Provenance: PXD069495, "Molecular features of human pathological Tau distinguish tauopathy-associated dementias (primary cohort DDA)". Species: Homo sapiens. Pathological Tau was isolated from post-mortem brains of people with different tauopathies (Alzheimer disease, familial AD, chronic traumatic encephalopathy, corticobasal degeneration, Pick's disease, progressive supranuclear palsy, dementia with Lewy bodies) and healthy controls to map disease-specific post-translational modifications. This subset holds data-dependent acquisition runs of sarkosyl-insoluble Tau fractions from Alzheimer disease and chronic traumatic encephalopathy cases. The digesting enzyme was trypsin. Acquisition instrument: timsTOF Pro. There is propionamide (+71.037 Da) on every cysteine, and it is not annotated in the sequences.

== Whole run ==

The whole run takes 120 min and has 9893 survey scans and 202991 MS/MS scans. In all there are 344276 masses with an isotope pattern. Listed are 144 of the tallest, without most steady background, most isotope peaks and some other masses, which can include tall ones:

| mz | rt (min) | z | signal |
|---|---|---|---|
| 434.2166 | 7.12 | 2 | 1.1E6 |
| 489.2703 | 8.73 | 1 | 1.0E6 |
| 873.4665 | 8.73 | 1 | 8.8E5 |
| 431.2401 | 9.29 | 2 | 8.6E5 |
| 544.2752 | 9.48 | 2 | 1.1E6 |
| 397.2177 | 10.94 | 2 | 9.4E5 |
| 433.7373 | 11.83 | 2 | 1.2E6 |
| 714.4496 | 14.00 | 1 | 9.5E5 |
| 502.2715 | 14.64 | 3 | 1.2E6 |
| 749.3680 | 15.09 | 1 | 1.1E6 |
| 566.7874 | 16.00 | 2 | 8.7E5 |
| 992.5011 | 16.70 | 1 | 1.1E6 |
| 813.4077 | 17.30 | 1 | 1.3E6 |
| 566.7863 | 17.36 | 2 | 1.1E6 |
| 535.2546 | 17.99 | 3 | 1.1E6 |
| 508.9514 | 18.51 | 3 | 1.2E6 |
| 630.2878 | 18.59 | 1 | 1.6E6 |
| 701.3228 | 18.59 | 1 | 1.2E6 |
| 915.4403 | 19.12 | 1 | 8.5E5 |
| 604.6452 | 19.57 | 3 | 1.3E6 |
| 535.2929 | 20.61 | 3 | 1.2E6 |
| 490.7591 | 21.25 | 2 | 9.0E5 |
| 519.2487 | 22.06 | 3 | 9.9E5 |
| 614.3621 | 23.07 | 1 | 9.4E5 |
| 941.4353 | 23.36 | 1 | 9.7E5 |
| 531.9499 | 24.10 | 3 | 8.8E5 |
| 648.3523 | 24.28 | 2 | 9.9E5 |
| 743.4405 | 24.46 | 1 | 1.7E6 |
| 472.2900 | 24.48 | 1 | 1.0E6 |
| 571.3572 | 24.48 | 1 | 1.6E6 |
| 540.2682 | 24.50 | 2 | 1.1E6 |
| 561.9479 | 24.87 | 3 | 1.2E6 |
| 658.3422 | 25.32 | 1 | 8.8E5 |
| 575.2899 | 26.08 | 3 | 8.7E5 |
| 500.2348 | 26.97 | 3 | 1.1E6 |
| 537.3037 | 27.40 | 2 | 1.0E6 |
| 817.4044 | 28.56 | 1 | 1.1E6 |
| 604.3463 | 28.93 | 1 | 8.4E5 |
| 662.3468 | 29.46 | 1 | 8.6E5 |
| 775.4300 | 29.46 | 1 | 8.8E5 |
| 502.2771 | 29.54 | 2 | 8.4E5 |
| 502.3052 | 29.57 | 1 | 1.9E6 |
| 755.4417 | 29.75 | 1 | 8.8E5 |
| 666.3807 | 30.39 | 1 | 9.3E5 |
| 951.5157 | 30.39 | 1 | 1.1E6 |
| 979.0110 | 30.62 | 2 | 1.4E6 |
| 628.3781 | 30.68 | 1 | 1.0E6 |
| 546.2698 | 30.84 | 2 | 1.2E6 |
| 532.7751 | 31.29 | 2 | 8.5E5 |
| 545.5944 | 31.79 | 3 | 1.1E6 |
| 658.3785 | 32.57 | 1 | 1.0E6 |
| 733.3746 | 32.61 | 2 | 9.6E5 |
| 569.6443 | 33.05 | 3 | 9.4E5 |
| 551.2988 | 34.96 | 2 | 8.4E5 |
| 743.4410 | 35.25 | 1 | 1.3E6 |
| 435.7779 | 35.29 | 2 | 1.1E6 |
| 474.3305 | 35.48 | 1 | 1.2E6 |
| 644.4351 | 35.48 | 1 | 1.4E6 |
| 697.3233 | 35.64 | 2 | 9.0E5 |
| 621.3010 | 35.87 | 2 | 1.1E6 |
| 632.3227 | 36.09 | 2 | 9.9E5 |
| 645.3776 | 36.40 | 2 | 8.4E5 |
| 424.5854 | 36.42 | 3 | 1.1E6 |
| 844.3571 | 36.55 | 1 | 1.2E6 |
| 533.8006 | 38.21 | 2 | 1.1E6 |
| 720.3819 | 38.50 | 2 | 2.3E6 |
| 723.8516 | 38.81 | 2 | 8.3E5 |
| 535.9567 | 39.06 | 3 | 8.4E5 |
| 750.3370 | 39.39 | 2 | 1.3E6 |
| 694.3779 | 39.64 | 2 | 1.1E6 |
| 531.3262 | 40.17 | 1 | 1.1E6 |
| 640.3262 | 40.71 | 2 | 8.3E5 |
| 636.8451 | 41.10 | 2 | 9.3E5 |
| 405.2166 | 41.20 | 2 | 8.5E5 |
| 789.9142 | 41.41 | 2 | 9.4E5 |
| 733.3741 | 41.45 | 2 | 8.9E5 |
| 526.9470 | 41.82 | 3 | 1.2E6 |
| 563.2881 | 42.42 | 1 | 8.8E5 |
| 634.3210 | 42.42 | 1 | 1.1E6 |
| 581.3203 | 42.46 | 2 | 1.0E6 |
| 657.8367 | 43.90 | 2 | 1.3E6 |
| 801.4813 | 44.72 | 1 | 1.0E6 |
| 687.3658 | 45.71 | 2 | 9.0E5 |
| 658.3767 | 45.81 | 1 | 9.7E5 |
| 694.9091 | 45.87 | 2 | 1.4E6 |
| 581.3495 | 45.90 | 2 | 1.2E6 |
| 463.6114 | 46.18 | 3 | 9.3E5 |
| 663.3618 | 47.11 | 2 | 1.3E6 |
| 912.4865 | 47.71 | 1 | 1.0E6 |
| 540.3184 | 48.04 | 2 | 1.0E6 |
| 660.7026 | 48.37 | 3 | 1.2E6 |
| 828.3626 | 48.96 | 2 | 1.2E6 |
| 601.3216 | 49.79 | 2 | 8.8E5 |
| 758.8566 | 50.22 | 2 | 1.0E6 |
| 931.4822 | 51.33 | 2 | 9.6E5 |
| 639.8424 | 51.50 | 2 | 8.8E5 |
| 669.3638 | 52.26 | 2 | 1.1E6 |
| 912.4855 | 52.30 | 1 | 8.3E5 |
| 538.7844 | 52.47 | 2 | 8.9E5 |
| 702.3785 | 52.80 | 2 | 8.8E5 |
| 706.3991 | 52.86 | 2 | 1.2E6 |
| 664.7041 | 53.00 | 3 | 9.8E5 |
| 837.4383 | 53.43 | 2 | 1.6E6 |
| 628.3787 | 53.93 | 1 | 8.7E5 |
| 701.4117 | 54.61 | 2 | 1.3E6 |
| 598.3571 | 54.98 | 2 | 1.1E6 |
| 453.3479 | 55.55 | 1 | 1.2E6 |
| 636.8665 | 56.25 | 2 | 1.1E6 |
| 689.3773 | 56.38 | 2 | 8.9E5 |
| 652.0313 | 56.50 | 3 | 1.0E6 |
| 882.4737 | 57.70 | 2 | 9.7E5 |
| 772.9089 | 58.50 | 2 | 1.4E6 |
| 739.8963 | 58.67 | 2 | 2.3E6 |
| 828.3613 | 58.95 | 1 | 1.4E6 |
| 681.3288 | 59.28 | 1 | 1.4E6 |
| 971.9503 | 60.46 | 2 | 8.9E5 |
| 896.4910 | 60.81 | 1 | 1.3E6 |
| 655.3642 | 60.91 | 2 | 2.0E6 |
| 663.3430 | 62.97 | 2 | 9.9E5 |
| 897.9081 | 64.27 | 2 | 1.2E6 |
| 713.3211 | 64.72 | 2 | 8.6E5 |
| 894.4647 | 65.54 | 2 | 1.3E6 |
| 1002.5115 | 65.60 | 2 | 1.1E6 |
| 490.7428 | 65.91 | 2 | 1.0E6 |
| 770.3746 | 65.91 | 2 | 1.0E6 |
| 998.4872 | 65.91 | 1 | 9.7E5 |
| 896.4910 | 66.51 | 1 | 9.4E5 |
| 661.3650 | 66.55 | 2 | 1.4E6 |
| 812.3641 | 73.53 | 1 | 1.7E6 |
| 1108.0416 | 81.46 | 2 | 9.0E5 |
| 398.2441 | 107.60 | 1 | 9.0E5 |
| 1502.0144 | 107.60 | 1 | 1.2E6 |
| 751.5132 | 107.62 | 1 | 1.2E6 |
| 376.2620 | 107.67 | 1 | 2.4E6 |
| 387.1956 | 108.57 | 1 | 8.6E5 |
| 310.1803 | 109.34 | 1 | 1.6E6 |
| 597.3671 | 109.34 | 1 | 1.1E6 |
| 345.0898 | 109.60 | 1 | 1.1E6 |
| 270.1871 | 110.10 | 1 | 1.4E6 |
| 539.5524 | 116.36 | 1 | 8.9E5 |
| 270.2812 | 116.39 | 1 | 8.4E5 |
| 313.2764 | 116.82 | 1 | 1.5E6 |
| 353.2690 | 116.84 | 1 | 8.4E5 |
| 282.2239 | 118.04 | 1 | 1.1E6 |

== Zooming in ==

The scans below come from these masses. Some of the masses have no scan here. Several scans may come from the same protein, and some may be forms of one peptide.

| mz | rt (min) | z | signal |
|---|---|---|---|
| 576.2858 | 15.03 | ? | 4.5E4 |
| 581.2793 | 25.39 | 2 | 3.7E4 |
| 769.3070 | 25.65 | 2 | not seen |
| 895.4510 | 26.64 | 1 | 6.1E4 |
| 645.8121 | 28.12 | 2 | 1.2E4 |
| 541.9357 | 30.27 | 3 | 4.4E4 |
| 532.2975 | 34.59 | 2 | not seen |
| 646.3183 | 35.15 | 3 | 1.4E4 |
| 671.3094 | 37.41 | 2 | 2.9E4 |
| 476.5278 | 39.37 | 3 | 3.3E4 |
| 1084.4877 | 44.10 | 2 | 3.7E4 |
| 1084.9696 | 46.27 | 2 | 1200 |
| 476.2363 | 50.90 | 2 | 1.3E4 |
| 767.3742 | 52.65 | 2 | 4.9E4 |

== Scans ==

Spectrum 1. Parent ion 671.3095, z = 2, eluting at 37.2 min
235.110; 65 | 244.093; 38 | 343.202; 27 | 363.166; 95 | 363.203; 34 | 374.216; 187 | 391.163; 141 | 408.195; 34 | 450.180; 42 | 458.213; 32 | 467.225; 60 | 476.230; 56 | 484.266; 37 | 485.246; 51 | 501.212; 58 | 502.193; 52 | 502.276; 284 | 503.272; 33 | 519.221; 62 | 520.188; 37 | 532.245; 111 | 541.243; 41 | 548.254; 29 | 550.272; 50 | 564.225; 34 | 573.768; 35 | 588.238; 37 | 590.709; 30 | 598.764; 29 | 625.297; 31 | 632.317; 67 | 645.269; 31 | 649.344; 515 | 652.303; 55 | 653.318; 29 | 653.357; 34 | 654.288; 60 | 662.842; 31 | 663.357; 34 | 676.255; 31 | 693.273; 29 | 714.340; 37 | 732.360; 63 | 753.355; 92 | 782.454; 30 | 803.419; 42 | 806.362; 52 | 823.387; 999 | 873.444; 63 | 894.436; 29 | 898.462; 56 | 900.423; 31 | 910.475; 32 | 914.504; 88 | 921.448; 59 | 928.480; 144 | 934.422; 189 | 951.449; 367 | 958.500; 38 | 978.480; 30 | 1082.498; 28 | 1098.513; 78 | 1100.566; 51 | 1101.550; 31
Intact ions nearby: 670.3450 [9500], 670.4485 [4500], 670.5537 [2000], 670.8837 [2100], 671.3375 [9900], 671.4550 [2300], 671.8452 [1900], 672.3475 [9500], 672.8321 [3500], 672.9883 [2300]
Annotated peaks: y3 = 374.22; y4 = 502.28; y5 = 649.34; y6 = 823.39; y7 = 951.45; y7²⁺ = 476.23; y8 = 1098.51; b3 = 244.09; b4 = 391.16; b5 = 519.22; b6 = 693.27; y4-H2O = 484.27; y4-NH3 = 485.25; y5-NH3 = 632.32; y6-NH3 = 806.36; y7-NH3 = 934.42; y8-NH3²⁺ = 541.24; y9-NH3²⁺ = 598.76; b5-H2O = 501.21; b5-NH3 = 502.19; a4 = 363.17; int. FQC = 450.18
Candidate: GADFQCFQQAR (secure, 99%)
Source protein: Collagen alpha-1(XVIII) chain (COL18A1, P39060)

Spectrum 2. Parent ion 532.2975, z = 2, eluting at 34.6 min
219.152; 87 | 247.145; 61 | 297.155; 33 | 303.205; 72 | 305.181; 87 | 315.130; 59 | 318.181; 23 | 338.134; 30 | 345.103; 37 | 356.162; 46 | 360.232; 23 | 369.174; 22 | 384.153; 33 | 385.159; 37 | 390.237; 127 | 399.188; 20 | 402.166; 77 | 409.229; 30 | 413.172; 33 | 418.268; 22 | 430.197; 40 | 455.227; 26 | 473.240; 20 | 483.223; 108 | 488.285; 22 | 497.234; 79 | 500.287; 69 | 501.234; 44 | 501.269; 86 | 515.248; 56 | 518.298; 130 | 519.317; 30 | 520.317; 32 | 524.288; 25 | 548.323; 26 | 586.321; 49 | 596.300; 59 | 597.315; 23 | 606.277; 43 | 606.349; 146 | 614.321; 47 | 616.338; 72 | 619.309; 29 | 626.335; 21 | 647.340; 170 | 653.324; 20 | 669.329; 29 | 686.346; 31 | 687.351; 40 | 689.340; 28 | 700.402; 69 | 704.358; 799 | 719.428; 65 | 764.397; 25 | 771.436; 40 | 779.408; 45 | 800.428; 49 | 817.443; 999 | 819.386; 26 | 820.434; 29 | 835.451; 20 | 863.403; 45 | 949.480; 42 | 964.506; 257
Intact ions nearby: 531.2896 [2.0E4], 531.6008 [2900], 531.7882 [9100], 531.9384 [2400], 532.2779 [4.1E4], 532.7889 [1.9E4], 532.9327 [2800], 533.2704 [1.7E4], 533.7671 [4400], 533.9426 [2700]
Annotated peaks: y3 = 303.21; y4 = 390.24; y5 = 518.30; y6 = 647.34; y7 = 704.36; y8 = 817.44; y8²⁺ = 409.23; y9 = 964.51; b2 = 247.15; b3 = 360.23; y5-H2O = 500.29; y5-NH3 = 501.27; y7-H2O = 686.35; y8-NH3 = 800.43; a2 = 219.15; int. GEQ = 315.13; int. FLG = 318.18; int. GEQS = 402.17
Candidate: VFLGEQSVGK (secure, 99%)
Source protein: Ras-related protein Rab-6A (RAB6A, P20340) (or a close relative)

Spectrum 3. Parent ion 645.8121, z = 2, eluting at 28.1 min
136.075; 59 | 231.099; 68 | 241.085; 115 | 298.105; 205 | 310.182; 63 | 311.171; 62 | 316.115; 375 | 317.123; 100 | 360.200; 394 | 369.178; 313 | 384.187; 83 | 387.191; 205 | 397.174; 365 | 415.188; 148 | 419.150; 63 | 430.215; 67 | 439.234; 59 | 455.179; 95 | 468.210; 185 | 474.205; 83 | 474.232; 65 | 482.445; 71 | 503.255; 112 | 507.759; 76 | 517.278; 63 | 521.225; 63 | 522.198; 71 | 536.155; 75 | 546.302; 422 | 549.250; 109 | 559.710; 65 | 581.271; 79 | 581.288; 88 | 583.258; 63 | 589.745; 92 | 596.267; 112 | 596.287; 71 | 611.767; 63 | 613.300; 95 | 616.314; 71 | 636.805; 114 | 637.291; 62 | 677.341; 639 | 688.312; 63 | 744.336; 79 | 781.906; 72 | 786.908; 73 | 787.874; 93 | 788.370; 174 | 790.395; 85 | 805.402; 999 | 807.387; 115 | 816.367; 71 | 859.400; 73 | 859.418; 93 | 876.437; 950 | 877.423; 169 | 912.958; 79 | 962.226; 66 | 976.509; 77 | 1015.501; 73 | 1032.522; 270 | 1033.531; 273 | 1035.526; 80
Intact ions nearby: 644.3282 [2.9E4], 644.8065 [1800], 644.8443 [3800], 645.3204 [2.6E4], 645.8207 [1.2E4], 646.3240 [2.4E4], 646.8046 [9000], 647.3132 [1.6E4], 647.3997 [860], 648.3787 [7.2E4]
Annotated peaks: y3 = 360.20; y5 = 546.30; y6 = 677.34; y7 = 805.40; y8 = 876.44; y10 = 1032.52; y11²⁺ = 581.29; b3 = 316.12; b4 = 415.19; y7-NH3 = 788.37; y8-NH3 = 859.42; y8-NH3²⁺ = 430.22; y10-NH3 = 1015.50; y10-H2O²⁺ = 507.76; b2-H2O = 241.09; b3-H2O = 298.11; b4-H2O = 397.17; b5-H2O = 468.21; b6-H2O = 596.27; a2 = 231.10; a4 = 387.19; prec-H2O²⁺ = 636.81; prec-NH3²⁺ = 637.29; y10 isotope = 1033.53
Candidate: EEGVAQMSVGQR (secure, 99%)
Source protein: Peptidyl-prolyl cis-trans isomerase FKBP1A (FKBP1A, P62942)

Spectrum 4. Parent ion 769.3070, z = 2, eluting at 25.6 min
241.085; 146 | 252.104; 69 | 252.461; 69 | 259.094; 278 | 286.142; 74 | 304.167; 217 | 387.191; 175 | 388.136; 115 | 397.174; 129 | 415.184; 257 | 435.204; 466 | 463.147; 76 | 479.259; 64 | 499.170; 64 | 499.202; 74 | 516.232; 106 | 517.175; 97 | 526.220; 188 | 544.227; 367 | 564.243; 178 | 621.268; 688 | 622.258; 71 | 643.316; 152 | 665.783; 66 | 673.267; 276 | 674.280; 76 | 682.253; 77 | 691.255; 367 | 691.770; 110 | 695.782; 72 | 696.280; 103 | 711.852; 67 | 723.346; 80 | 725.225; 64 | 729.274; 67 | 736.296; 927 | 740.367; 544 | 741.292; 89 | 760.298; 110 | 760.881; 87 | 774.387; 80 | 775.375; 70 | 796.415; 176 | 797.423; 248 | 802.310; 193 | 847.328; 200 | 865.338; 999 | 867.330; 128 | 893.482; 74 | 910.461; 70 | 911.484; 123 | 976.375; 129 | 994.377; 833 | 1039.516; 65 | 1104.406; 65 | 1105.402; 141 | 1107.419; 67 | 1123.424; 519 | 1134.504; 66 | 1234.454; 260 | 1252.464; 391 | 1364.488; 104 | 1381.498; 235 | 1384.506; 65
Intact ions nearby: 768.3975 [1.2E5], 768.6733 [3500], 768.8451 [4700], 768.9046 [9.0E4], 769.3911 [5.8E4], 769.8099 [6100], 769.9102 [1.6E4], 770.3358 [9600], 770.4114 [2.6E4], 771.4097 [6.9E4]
Annotated peaks: y2 = 304.17; y3 = 435.20; y4 = 564.24; y5 = 621.27; y6 = 736.30; y7 = 865.34; y8 = 994.38; y9 = 1123.42; y10 = 1252.46; y11 = 1381.50; y11²⁺ = 691.26; b3 = 286.14; b4 = 415.18; b5 = 544.23; b6 = 673.27; b7 = 802.31; b11 = 1234.45; b12²⁺ = 695.78; y7-H2O = 847.33; y8-H2O = 976.38; y9-H2O = 1105.40; y11-NH3 = 1364.49; y11-H2O²⁺ = 682.25; b4-H2O = 397.17; b5-H2O = 526.22; a4 = 387.19; a5 = 516.23; prec-H2O²⁺ = 760.30; int. EE-H2O = 241.09; int. EE = 259.09; int. EEE = 388.14; b12²⁺ isotope = 696.28
Candidate: GVEEEEEDGEMRE (secure, 99%)
Source protein: Small nuclear ribonucleoprotein F (SNRPF, P62306)

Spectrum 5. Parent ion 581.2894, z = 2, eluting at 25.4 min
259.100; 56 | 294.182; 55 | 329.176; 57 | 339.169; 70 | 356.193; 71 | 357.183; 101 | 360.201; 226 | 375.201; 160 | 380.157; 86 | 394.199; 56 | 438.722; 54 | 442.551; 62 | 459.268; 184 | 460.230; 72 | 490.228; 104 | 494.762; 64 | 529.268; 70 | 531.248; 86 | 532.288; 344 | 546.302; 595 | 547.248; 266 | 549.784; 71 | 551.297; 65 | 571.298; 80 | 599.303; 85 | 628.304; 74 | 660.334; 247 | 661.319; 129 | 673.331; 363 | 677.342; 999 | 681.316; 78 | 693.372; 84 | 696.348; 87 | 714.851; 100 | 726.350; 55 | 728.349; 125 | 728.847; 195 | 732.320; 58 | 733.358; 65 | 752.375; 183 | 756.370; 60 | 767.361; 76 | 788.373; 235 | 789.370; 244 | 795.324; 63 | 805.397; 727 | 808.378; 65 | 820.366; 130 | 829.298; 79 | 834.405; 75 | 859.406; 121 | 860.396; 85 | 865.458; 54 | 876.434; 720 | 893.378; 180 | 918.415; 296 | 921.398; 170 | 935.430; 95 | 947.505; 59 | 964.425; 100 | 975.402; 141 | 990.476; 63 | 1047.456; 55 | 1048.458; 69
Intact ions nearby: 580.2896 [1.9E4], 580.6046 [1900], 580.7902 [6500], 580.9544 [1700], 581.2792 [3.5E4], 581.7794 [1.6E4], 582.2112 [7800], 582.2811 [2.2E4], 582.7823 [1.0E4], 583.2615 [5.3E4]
Against scan 3, this peptide measures about 129.05 Da lighter. Recurring here: that scan's y3, y5, y6, y7 and y8.
Annotated peaks: y3 = 360.20; y4 = 459.27; y5 = 546.30; y6 = 677.34; y6²⁺ = 339.17; y7 = 805.40; y8 = 876.43; y8²⁺ = 438.72; b4 = 357.18; b9 = 859.41; y5-NH3 = 529.27; y7-NH3 = 788.37; y7-H2O²⁺ = 394.20; int. GVAQ = 356.19
Candidate: EGVAQMSVGQR (secure, 99%)
Source protein: Peptidyl-prolyl cis-trans isomerase FKBP1A (FKBP1A, P62942)

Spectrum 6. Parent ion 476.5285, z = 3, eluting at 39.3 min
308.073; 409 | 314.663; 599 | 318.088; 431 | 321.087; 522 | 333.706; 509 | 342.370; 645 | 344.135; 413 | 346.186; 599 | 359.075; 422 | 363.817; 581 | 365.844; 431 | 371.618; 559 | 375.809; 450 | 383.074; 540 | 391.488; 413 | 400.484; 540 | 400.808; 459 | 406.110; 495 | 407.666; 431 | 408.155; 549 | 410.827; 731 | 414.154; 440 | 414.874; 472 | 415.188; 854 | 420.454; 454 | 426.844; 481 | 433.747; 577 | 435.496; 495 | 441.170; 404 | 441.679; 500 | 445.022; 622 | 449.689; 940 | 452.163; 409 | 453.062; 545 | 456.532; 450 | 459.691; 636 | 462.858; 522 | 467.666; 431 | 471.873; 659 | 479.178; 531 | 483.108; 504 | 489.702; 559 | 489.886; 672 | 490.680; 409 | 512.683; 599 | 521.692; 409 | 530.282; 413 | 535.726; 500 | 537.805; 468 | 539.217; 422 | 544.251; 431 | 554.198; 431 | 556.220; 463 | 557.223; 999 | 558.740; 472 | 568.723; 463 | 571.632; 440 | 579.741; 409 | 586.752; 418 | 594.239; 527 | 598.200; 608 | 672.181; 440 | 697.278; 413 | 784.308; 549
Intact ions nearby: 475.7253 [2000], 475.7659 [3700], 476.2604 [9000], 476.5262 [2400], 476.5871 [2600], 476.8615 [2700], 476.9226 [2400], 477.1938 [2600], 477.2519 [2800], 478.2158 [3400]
Annotated peaks: none made
Candidate: unknown

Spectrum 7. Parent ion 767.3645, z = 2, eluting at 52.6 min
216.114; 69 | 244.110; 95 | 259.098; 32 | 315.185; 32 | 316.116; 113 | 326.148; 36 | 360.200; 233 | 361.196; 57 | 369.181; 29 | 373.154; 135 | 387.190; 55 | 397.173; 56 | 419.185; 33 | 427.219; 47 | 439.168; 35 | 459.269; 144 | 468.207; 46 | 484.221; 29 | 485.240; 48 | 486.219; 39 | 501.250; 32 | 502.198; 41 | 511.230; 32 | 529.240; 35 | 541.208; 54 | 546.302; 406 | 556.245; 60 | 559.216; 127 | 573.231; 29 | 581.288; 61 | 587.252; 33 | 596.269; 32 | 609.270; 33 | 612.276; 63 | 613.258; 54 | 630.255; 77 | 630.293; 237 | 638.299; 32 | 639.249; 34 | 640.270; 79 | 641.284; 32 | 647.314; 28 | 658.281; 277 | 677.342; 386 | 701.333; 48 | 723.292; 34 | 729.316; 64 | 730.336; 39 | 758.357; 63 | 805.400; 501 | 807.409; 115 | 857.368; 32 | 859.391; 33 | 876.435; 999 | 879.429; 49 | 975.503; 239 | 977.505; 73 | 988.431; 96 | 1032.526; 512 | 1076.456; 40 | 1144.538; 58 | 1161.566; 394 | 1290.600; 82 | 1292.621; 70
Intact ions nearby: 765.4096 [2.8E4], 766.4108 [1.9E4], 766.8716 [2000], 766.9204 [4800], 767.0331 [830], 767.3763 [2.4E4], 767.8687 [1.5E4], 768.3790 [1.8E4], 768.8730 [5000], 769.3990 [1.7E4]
Relative to scan 3, the neutral mass is about 243.10 Da heavier. Recurring here: that scan's y3, y5, y6, y7, y8, y10 and y11²⁺. Shifted by that mass: scan 3's b3 to 559.22 (b5 here), b4 to 658.28 (b6 here).
Annotated peaks: y3 = 360.20; y4 = 459.27; y5 = 546.30; y6 = 677.34; y7 = 805.40; y8 = 876.44; y9 = 975.50; y10 = 1032.53; y11 = 1161.57; y11²⁺ = 581.29; y12 = 1290.60; b2 = 244.11; b3 = 373.15; b4 = 502.20; b5 = 559.22; b6 = 658.28; b7 = 729.32; b8 = 857.37; b9 = 988.43; y11-NH3 = 1144.54; y13-NH3²⁺ = 730.34; b5-H2O = 541.21; b6-H2O = 640.27; a2 = 216.11; a6 = 630.29; prec-H2O²⁺ = 758.36; int. EEG = 316.12
Candidate: GWEEGVAQMSVGQR (secure, 99%)
Source protein: Peptidyl-prolyl cis-trans isomerase FKBP1A (FKBP1A, P62942)

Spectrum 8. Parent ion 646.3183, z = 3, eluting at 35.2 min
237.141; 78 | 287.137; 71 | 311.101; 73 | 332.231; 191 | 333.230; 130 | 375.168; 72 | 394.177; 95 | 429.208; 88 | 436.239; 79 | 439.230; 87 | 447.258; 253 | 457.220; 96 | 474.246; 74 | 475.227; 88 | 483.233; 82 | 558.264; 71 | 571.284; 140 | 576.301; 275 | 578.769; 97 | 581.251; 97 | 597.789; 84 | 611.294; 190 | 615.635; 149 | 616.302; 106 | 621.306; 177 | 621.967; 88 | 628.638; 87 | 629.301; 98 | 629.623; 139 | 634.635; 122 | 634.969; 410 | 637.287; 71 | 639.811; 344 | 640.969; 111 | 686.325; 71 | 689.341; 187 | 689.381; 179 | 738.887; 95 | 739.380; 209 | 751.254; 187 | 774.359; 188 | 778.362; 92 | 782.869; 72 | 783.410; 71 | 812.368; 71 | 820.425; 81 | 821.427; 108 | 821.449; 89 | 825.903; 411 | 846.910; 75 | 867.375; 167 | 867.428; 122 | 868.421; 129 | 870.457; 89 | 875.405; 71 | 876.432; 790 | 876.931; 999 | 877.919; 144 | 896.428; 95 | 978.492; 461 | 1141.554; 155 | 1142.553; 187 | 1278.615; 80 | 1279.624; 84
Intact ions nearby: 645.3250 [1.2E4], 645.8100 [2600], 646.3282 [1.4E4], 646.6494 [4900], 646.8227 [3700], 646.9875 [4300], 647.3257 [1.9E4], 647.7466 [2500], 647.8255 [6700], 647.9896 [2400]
Annotated peaks: y3 = 332.23; y4 = 447.26; y5 = 576.30; y6 = 689.38; y7 = 820.43; y8²⁺ = 439.23; y9 = 978.49; y10 = 1141.55; y10²⁺ = 571.28; y11 = 1278.62; y11²⁺ = 639.81; y12²⁺ = 689.34; y13²⁺ = 738.89; y14²⁺ = 825.90; y15²⁺ = 876.43; b3 = 287.14; y15-H2O²⁺ = 867.43; b7-H2O = 778.36; int. TCV = 375.17; y15²⁺ isotope = 876.93; y10 isotope = 1142.55; y11 isotope = 1279.62
Candidate: GQTCVVHYTGMLEDGKK (secure, 99%)
Source protein: Peptidyl-prolyl cis-trans isomerase FKBP1A (FKBP1A, P62942)

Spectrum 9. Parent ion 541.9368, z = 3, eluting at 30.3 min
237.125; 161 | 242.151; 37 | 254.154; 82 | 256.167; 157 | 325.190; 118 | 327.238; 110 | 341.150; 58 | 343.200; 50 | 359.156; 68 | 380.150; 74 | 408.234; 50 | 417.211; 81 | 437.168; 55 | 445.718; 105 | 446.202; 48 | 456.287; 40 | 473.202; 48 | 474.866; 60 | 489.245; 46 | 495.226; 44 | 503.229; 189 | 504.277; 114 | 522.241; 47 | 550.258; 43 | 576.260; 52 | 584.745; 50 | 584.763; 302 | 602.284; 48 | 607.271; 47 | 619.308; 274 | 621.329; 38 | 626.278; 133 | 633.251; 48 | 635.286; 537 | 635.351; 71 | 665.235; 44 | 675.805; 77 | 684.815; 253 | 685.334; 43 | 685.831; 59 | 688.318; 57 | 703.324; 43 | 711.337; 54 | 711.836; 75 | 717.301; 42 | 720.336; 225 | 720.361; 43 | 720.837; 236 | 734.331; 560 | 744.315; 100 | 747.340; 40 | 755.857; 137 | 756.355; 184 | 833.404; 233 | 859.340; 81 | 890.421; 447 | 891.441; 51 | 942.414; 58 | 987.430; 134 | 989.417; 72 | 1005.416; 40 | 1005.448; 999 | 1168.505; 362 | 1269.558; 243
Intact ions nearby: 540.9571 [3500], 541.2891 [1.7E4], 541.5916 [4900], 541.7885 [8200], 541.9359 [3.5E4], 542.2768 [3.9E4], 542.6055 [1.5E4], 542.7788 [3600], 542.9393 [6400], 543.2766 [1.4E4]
Annotated peaks: none made
Candidate: no confident match

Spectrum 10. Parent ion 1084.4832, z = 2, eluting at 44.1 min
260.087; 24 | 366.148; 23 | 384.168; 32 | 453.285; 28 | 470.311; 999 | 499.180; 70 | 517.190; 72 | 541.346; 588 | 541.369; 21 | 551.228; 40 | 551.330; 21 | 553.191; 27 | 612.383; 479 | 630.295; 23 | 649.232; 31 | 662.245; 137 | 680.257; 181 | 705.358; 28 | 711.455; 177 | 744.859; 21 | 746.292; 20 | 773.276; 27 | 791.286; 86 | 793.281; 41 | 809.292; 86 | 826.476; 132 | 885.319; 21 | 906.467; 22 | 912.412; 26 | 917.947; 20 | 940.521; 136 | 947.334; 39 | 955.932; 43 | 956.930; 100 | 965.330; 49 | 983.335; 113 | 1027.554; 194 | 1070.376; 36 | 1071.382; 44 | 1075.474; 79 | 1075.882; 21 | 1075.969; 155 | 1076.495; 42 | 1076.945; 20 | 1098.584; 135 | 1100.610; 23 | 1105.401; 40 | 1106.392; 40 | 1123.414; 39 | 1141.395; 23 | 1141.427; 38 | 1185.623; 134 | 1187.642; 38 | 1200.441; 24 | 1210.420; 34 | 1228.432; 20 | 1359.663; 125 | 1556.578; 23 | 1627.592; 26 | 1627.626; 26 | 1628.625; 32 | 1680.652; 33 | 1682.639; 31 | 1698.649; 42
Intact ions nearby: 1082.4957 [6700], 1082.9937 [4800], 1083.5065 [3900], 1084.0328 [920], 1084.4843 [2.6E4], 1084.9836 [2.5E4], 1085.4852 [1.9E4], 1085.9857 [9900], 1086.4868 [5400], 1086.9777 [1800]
Annotated peaks: y4 = 470.31; y5 = 541.35; y6 = 612.38; y7 = 711.46; y8 = 826.48; y9 = 940.52; y10 = 1027.55; y11 = 1098.58; y12 = 1185.62; y13 = 1359.66; y14²⁺ = 744.86; y17²⁺ = 912.41; y18²⁺ = 955.93; b5 = 517.19; b6 = 680.26; b7 = 809.29; b8 = 983.34; b9 = 1070.38; b10 = 1141.40; b11 = 1228.43; b14 = 1556.58; b15 = 1627.63; b16 = 1698.65; y4-NH3 = 453.29; b5-H2O = 499.18; b6-H2O = 662.25; b7-H2O = 791.29; b8-H2O = 965.33; b10-H2O = 1123.41; b11-H2O = 1210.42; b16-H2O = 1680.65; a11 = 1200.44; prec-H2O²⁺ = 1075.47; prec-NH3²⁺ = 1075.97; int. SGD = 260.09; b9 isotope = 1071.38; b15 isotope = 1628.63
Candidate: EQSGDYECSASNDVAAPVVR (secure, 99%)
Source protein: Neurotrimin (NTM, Q9P121)

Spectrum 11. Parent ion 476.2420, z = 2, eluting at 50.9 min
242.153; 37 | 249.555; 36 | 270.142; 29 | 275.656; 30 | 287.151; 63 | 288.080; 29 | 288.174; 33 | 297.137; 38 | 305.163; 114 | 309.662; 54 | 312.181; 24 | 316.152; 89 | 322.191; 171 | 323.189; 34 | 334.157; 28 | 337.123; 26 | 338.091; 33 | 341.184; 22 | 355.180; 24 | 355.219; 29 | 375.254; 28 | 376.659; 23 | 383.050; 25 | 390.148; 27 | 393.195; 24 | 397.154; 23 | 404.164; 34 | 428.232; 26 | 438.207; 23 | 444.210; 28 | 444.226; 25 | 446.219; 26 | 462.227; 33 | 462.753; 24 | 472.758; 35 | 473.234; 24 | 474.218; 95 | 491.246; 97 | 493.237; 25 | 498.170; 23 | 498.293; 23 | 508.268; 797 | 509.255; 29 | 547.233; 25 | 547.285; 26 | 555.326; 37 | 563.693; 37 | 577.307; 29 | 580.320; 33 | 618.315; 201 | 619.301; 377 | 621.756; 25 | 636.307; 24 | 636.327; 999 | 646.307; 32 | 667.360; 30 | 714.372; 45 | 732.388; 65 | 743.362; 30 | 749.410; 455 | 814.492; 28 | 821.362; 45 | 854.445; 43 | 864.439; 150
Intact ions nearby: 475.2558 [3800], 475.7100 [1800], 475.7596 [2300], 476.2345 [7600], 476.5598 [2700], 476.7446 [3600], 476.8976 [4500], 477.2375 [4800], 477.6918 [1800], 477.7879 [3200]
Annotated peaks: y2 = 322.19; y3 = 508.27; y4 = 636.33; y5 = 749.41; y6 = 864.44; b3 = 316.15; b4 = 444.21; y2-NH3 = 305.16; y3-NH3 = 491.25; y4-H2O = 618.32; y4-NH3 = 619.30; y5-NH3 = 732.39; int. IQ = 242.15; int. WF = 334.16; int. IQW = 428.23
Candidate: SDIQWFR (secure, 99%)
Source protein: Phosphomevalonate kinase (PMVK, Q15126)

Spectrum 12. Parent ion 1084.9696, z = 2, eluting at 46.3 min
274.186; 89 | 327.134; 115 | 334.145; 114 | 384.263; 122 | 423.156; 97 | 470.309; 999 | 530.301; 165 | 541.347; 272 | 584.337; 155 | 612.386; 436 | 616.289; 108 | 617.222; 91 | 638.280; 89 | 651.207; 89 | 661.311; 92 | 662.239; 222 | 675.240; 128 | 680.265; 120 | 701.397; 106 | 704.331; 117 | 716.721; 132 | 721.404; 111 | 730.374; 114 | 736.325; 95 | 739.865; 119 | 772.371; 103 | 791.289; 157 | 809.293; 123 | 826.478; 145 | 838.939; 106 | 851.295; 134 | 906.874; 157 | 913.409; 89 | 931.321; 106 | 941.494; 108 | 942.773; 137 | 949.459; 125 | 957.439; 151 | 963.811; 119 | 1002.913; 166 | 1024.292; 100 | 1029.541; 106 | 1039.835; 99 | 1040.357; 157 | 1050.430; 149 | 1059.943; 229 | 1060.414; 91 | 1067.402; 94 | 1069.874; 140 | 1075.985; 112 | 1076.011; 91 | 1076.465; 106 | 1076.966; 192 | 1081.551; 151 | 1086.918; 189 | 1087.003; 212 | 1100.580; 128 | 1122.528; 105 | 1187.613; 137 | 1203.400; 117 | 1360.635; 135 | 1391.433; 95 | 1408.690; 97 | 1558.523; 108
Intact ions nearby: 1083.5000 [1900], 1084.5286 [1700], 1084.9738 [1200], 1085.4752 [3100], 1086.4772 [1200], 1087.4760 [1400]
Compared with scan 10, the neutral mass is about 0.97 Da heavier. Shared peaks include scan 10's b6, b7, y4, y5, y6 and y8. Moved by the same mass: scan 10's y9 to 941.49, y13 to 1360.64.
Annotated peaks: y2 = 274.19; y4 = 470.31; y5 = 541.35; y6 = 612.39; y8 = 826.48; y9 = 941.49; y13 = 1360.64; b6 = 680.27; b7 = 809.29; y11-H2O = 1081.55; b3-H2O = 327.13; b6-H2O = 662.24; b7-H2O = 791.29; prec-H2O²⁺ = 1075.99; prec-NH3²⁺ = 1076.47; prec-NH3²⁺ isotope = 1076.97
Candidate: EQSGDYECSASN(deam)DVAAPVVR (probable, 90%)
Source protein: Neurotrimin (NTM, Q9P121)

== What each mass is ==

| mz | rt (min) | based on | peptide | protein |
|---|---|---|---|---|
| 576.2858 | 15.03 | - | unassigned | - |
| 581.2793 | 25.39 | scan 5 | EGVAQMSVGQR | FKBP1A |
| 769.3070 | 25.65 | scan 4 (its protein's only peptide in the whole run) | GVEEEEEDGEMRE | SNRPF (rests on one peptide) |
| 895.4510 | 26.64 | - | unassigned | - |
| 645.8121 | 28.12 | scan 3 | EEGVAQMSVGQR | FKBP1A |
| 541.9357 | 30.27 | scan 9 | unassigned | - |
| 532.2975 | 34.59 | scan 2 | VFLGEQSVGK | RAB6A (or a close relative) |
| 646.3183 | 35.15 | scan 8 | GQTCVVHYTGMLEDGKK | FKBP1A |
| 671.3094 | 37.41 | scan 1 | GADFQCFQQAR | COL18A1 |
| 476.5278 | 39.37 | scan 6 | unassigned | - |
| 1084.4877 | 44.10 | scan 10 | EQSGDYECSASNDVAAPVVR | NTM |
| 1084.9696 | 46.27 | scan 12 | EQSGDYECSASN(deam)DVAAPVVR | NTM |
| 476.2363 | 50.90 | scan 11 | SDIQWFR | PMVK |
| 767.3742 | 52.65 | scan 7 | GWEEGVAQMSVGQR | FKBP1A |

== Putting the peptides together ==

- Scans 3, 5, 7 and 8: 4 peptides of Peptidyl-prolyl cis-trans isomerase FKBP1A (FKBP1A, P62942). These scans cover residues 20-36 and 59-72 of its 108 residues.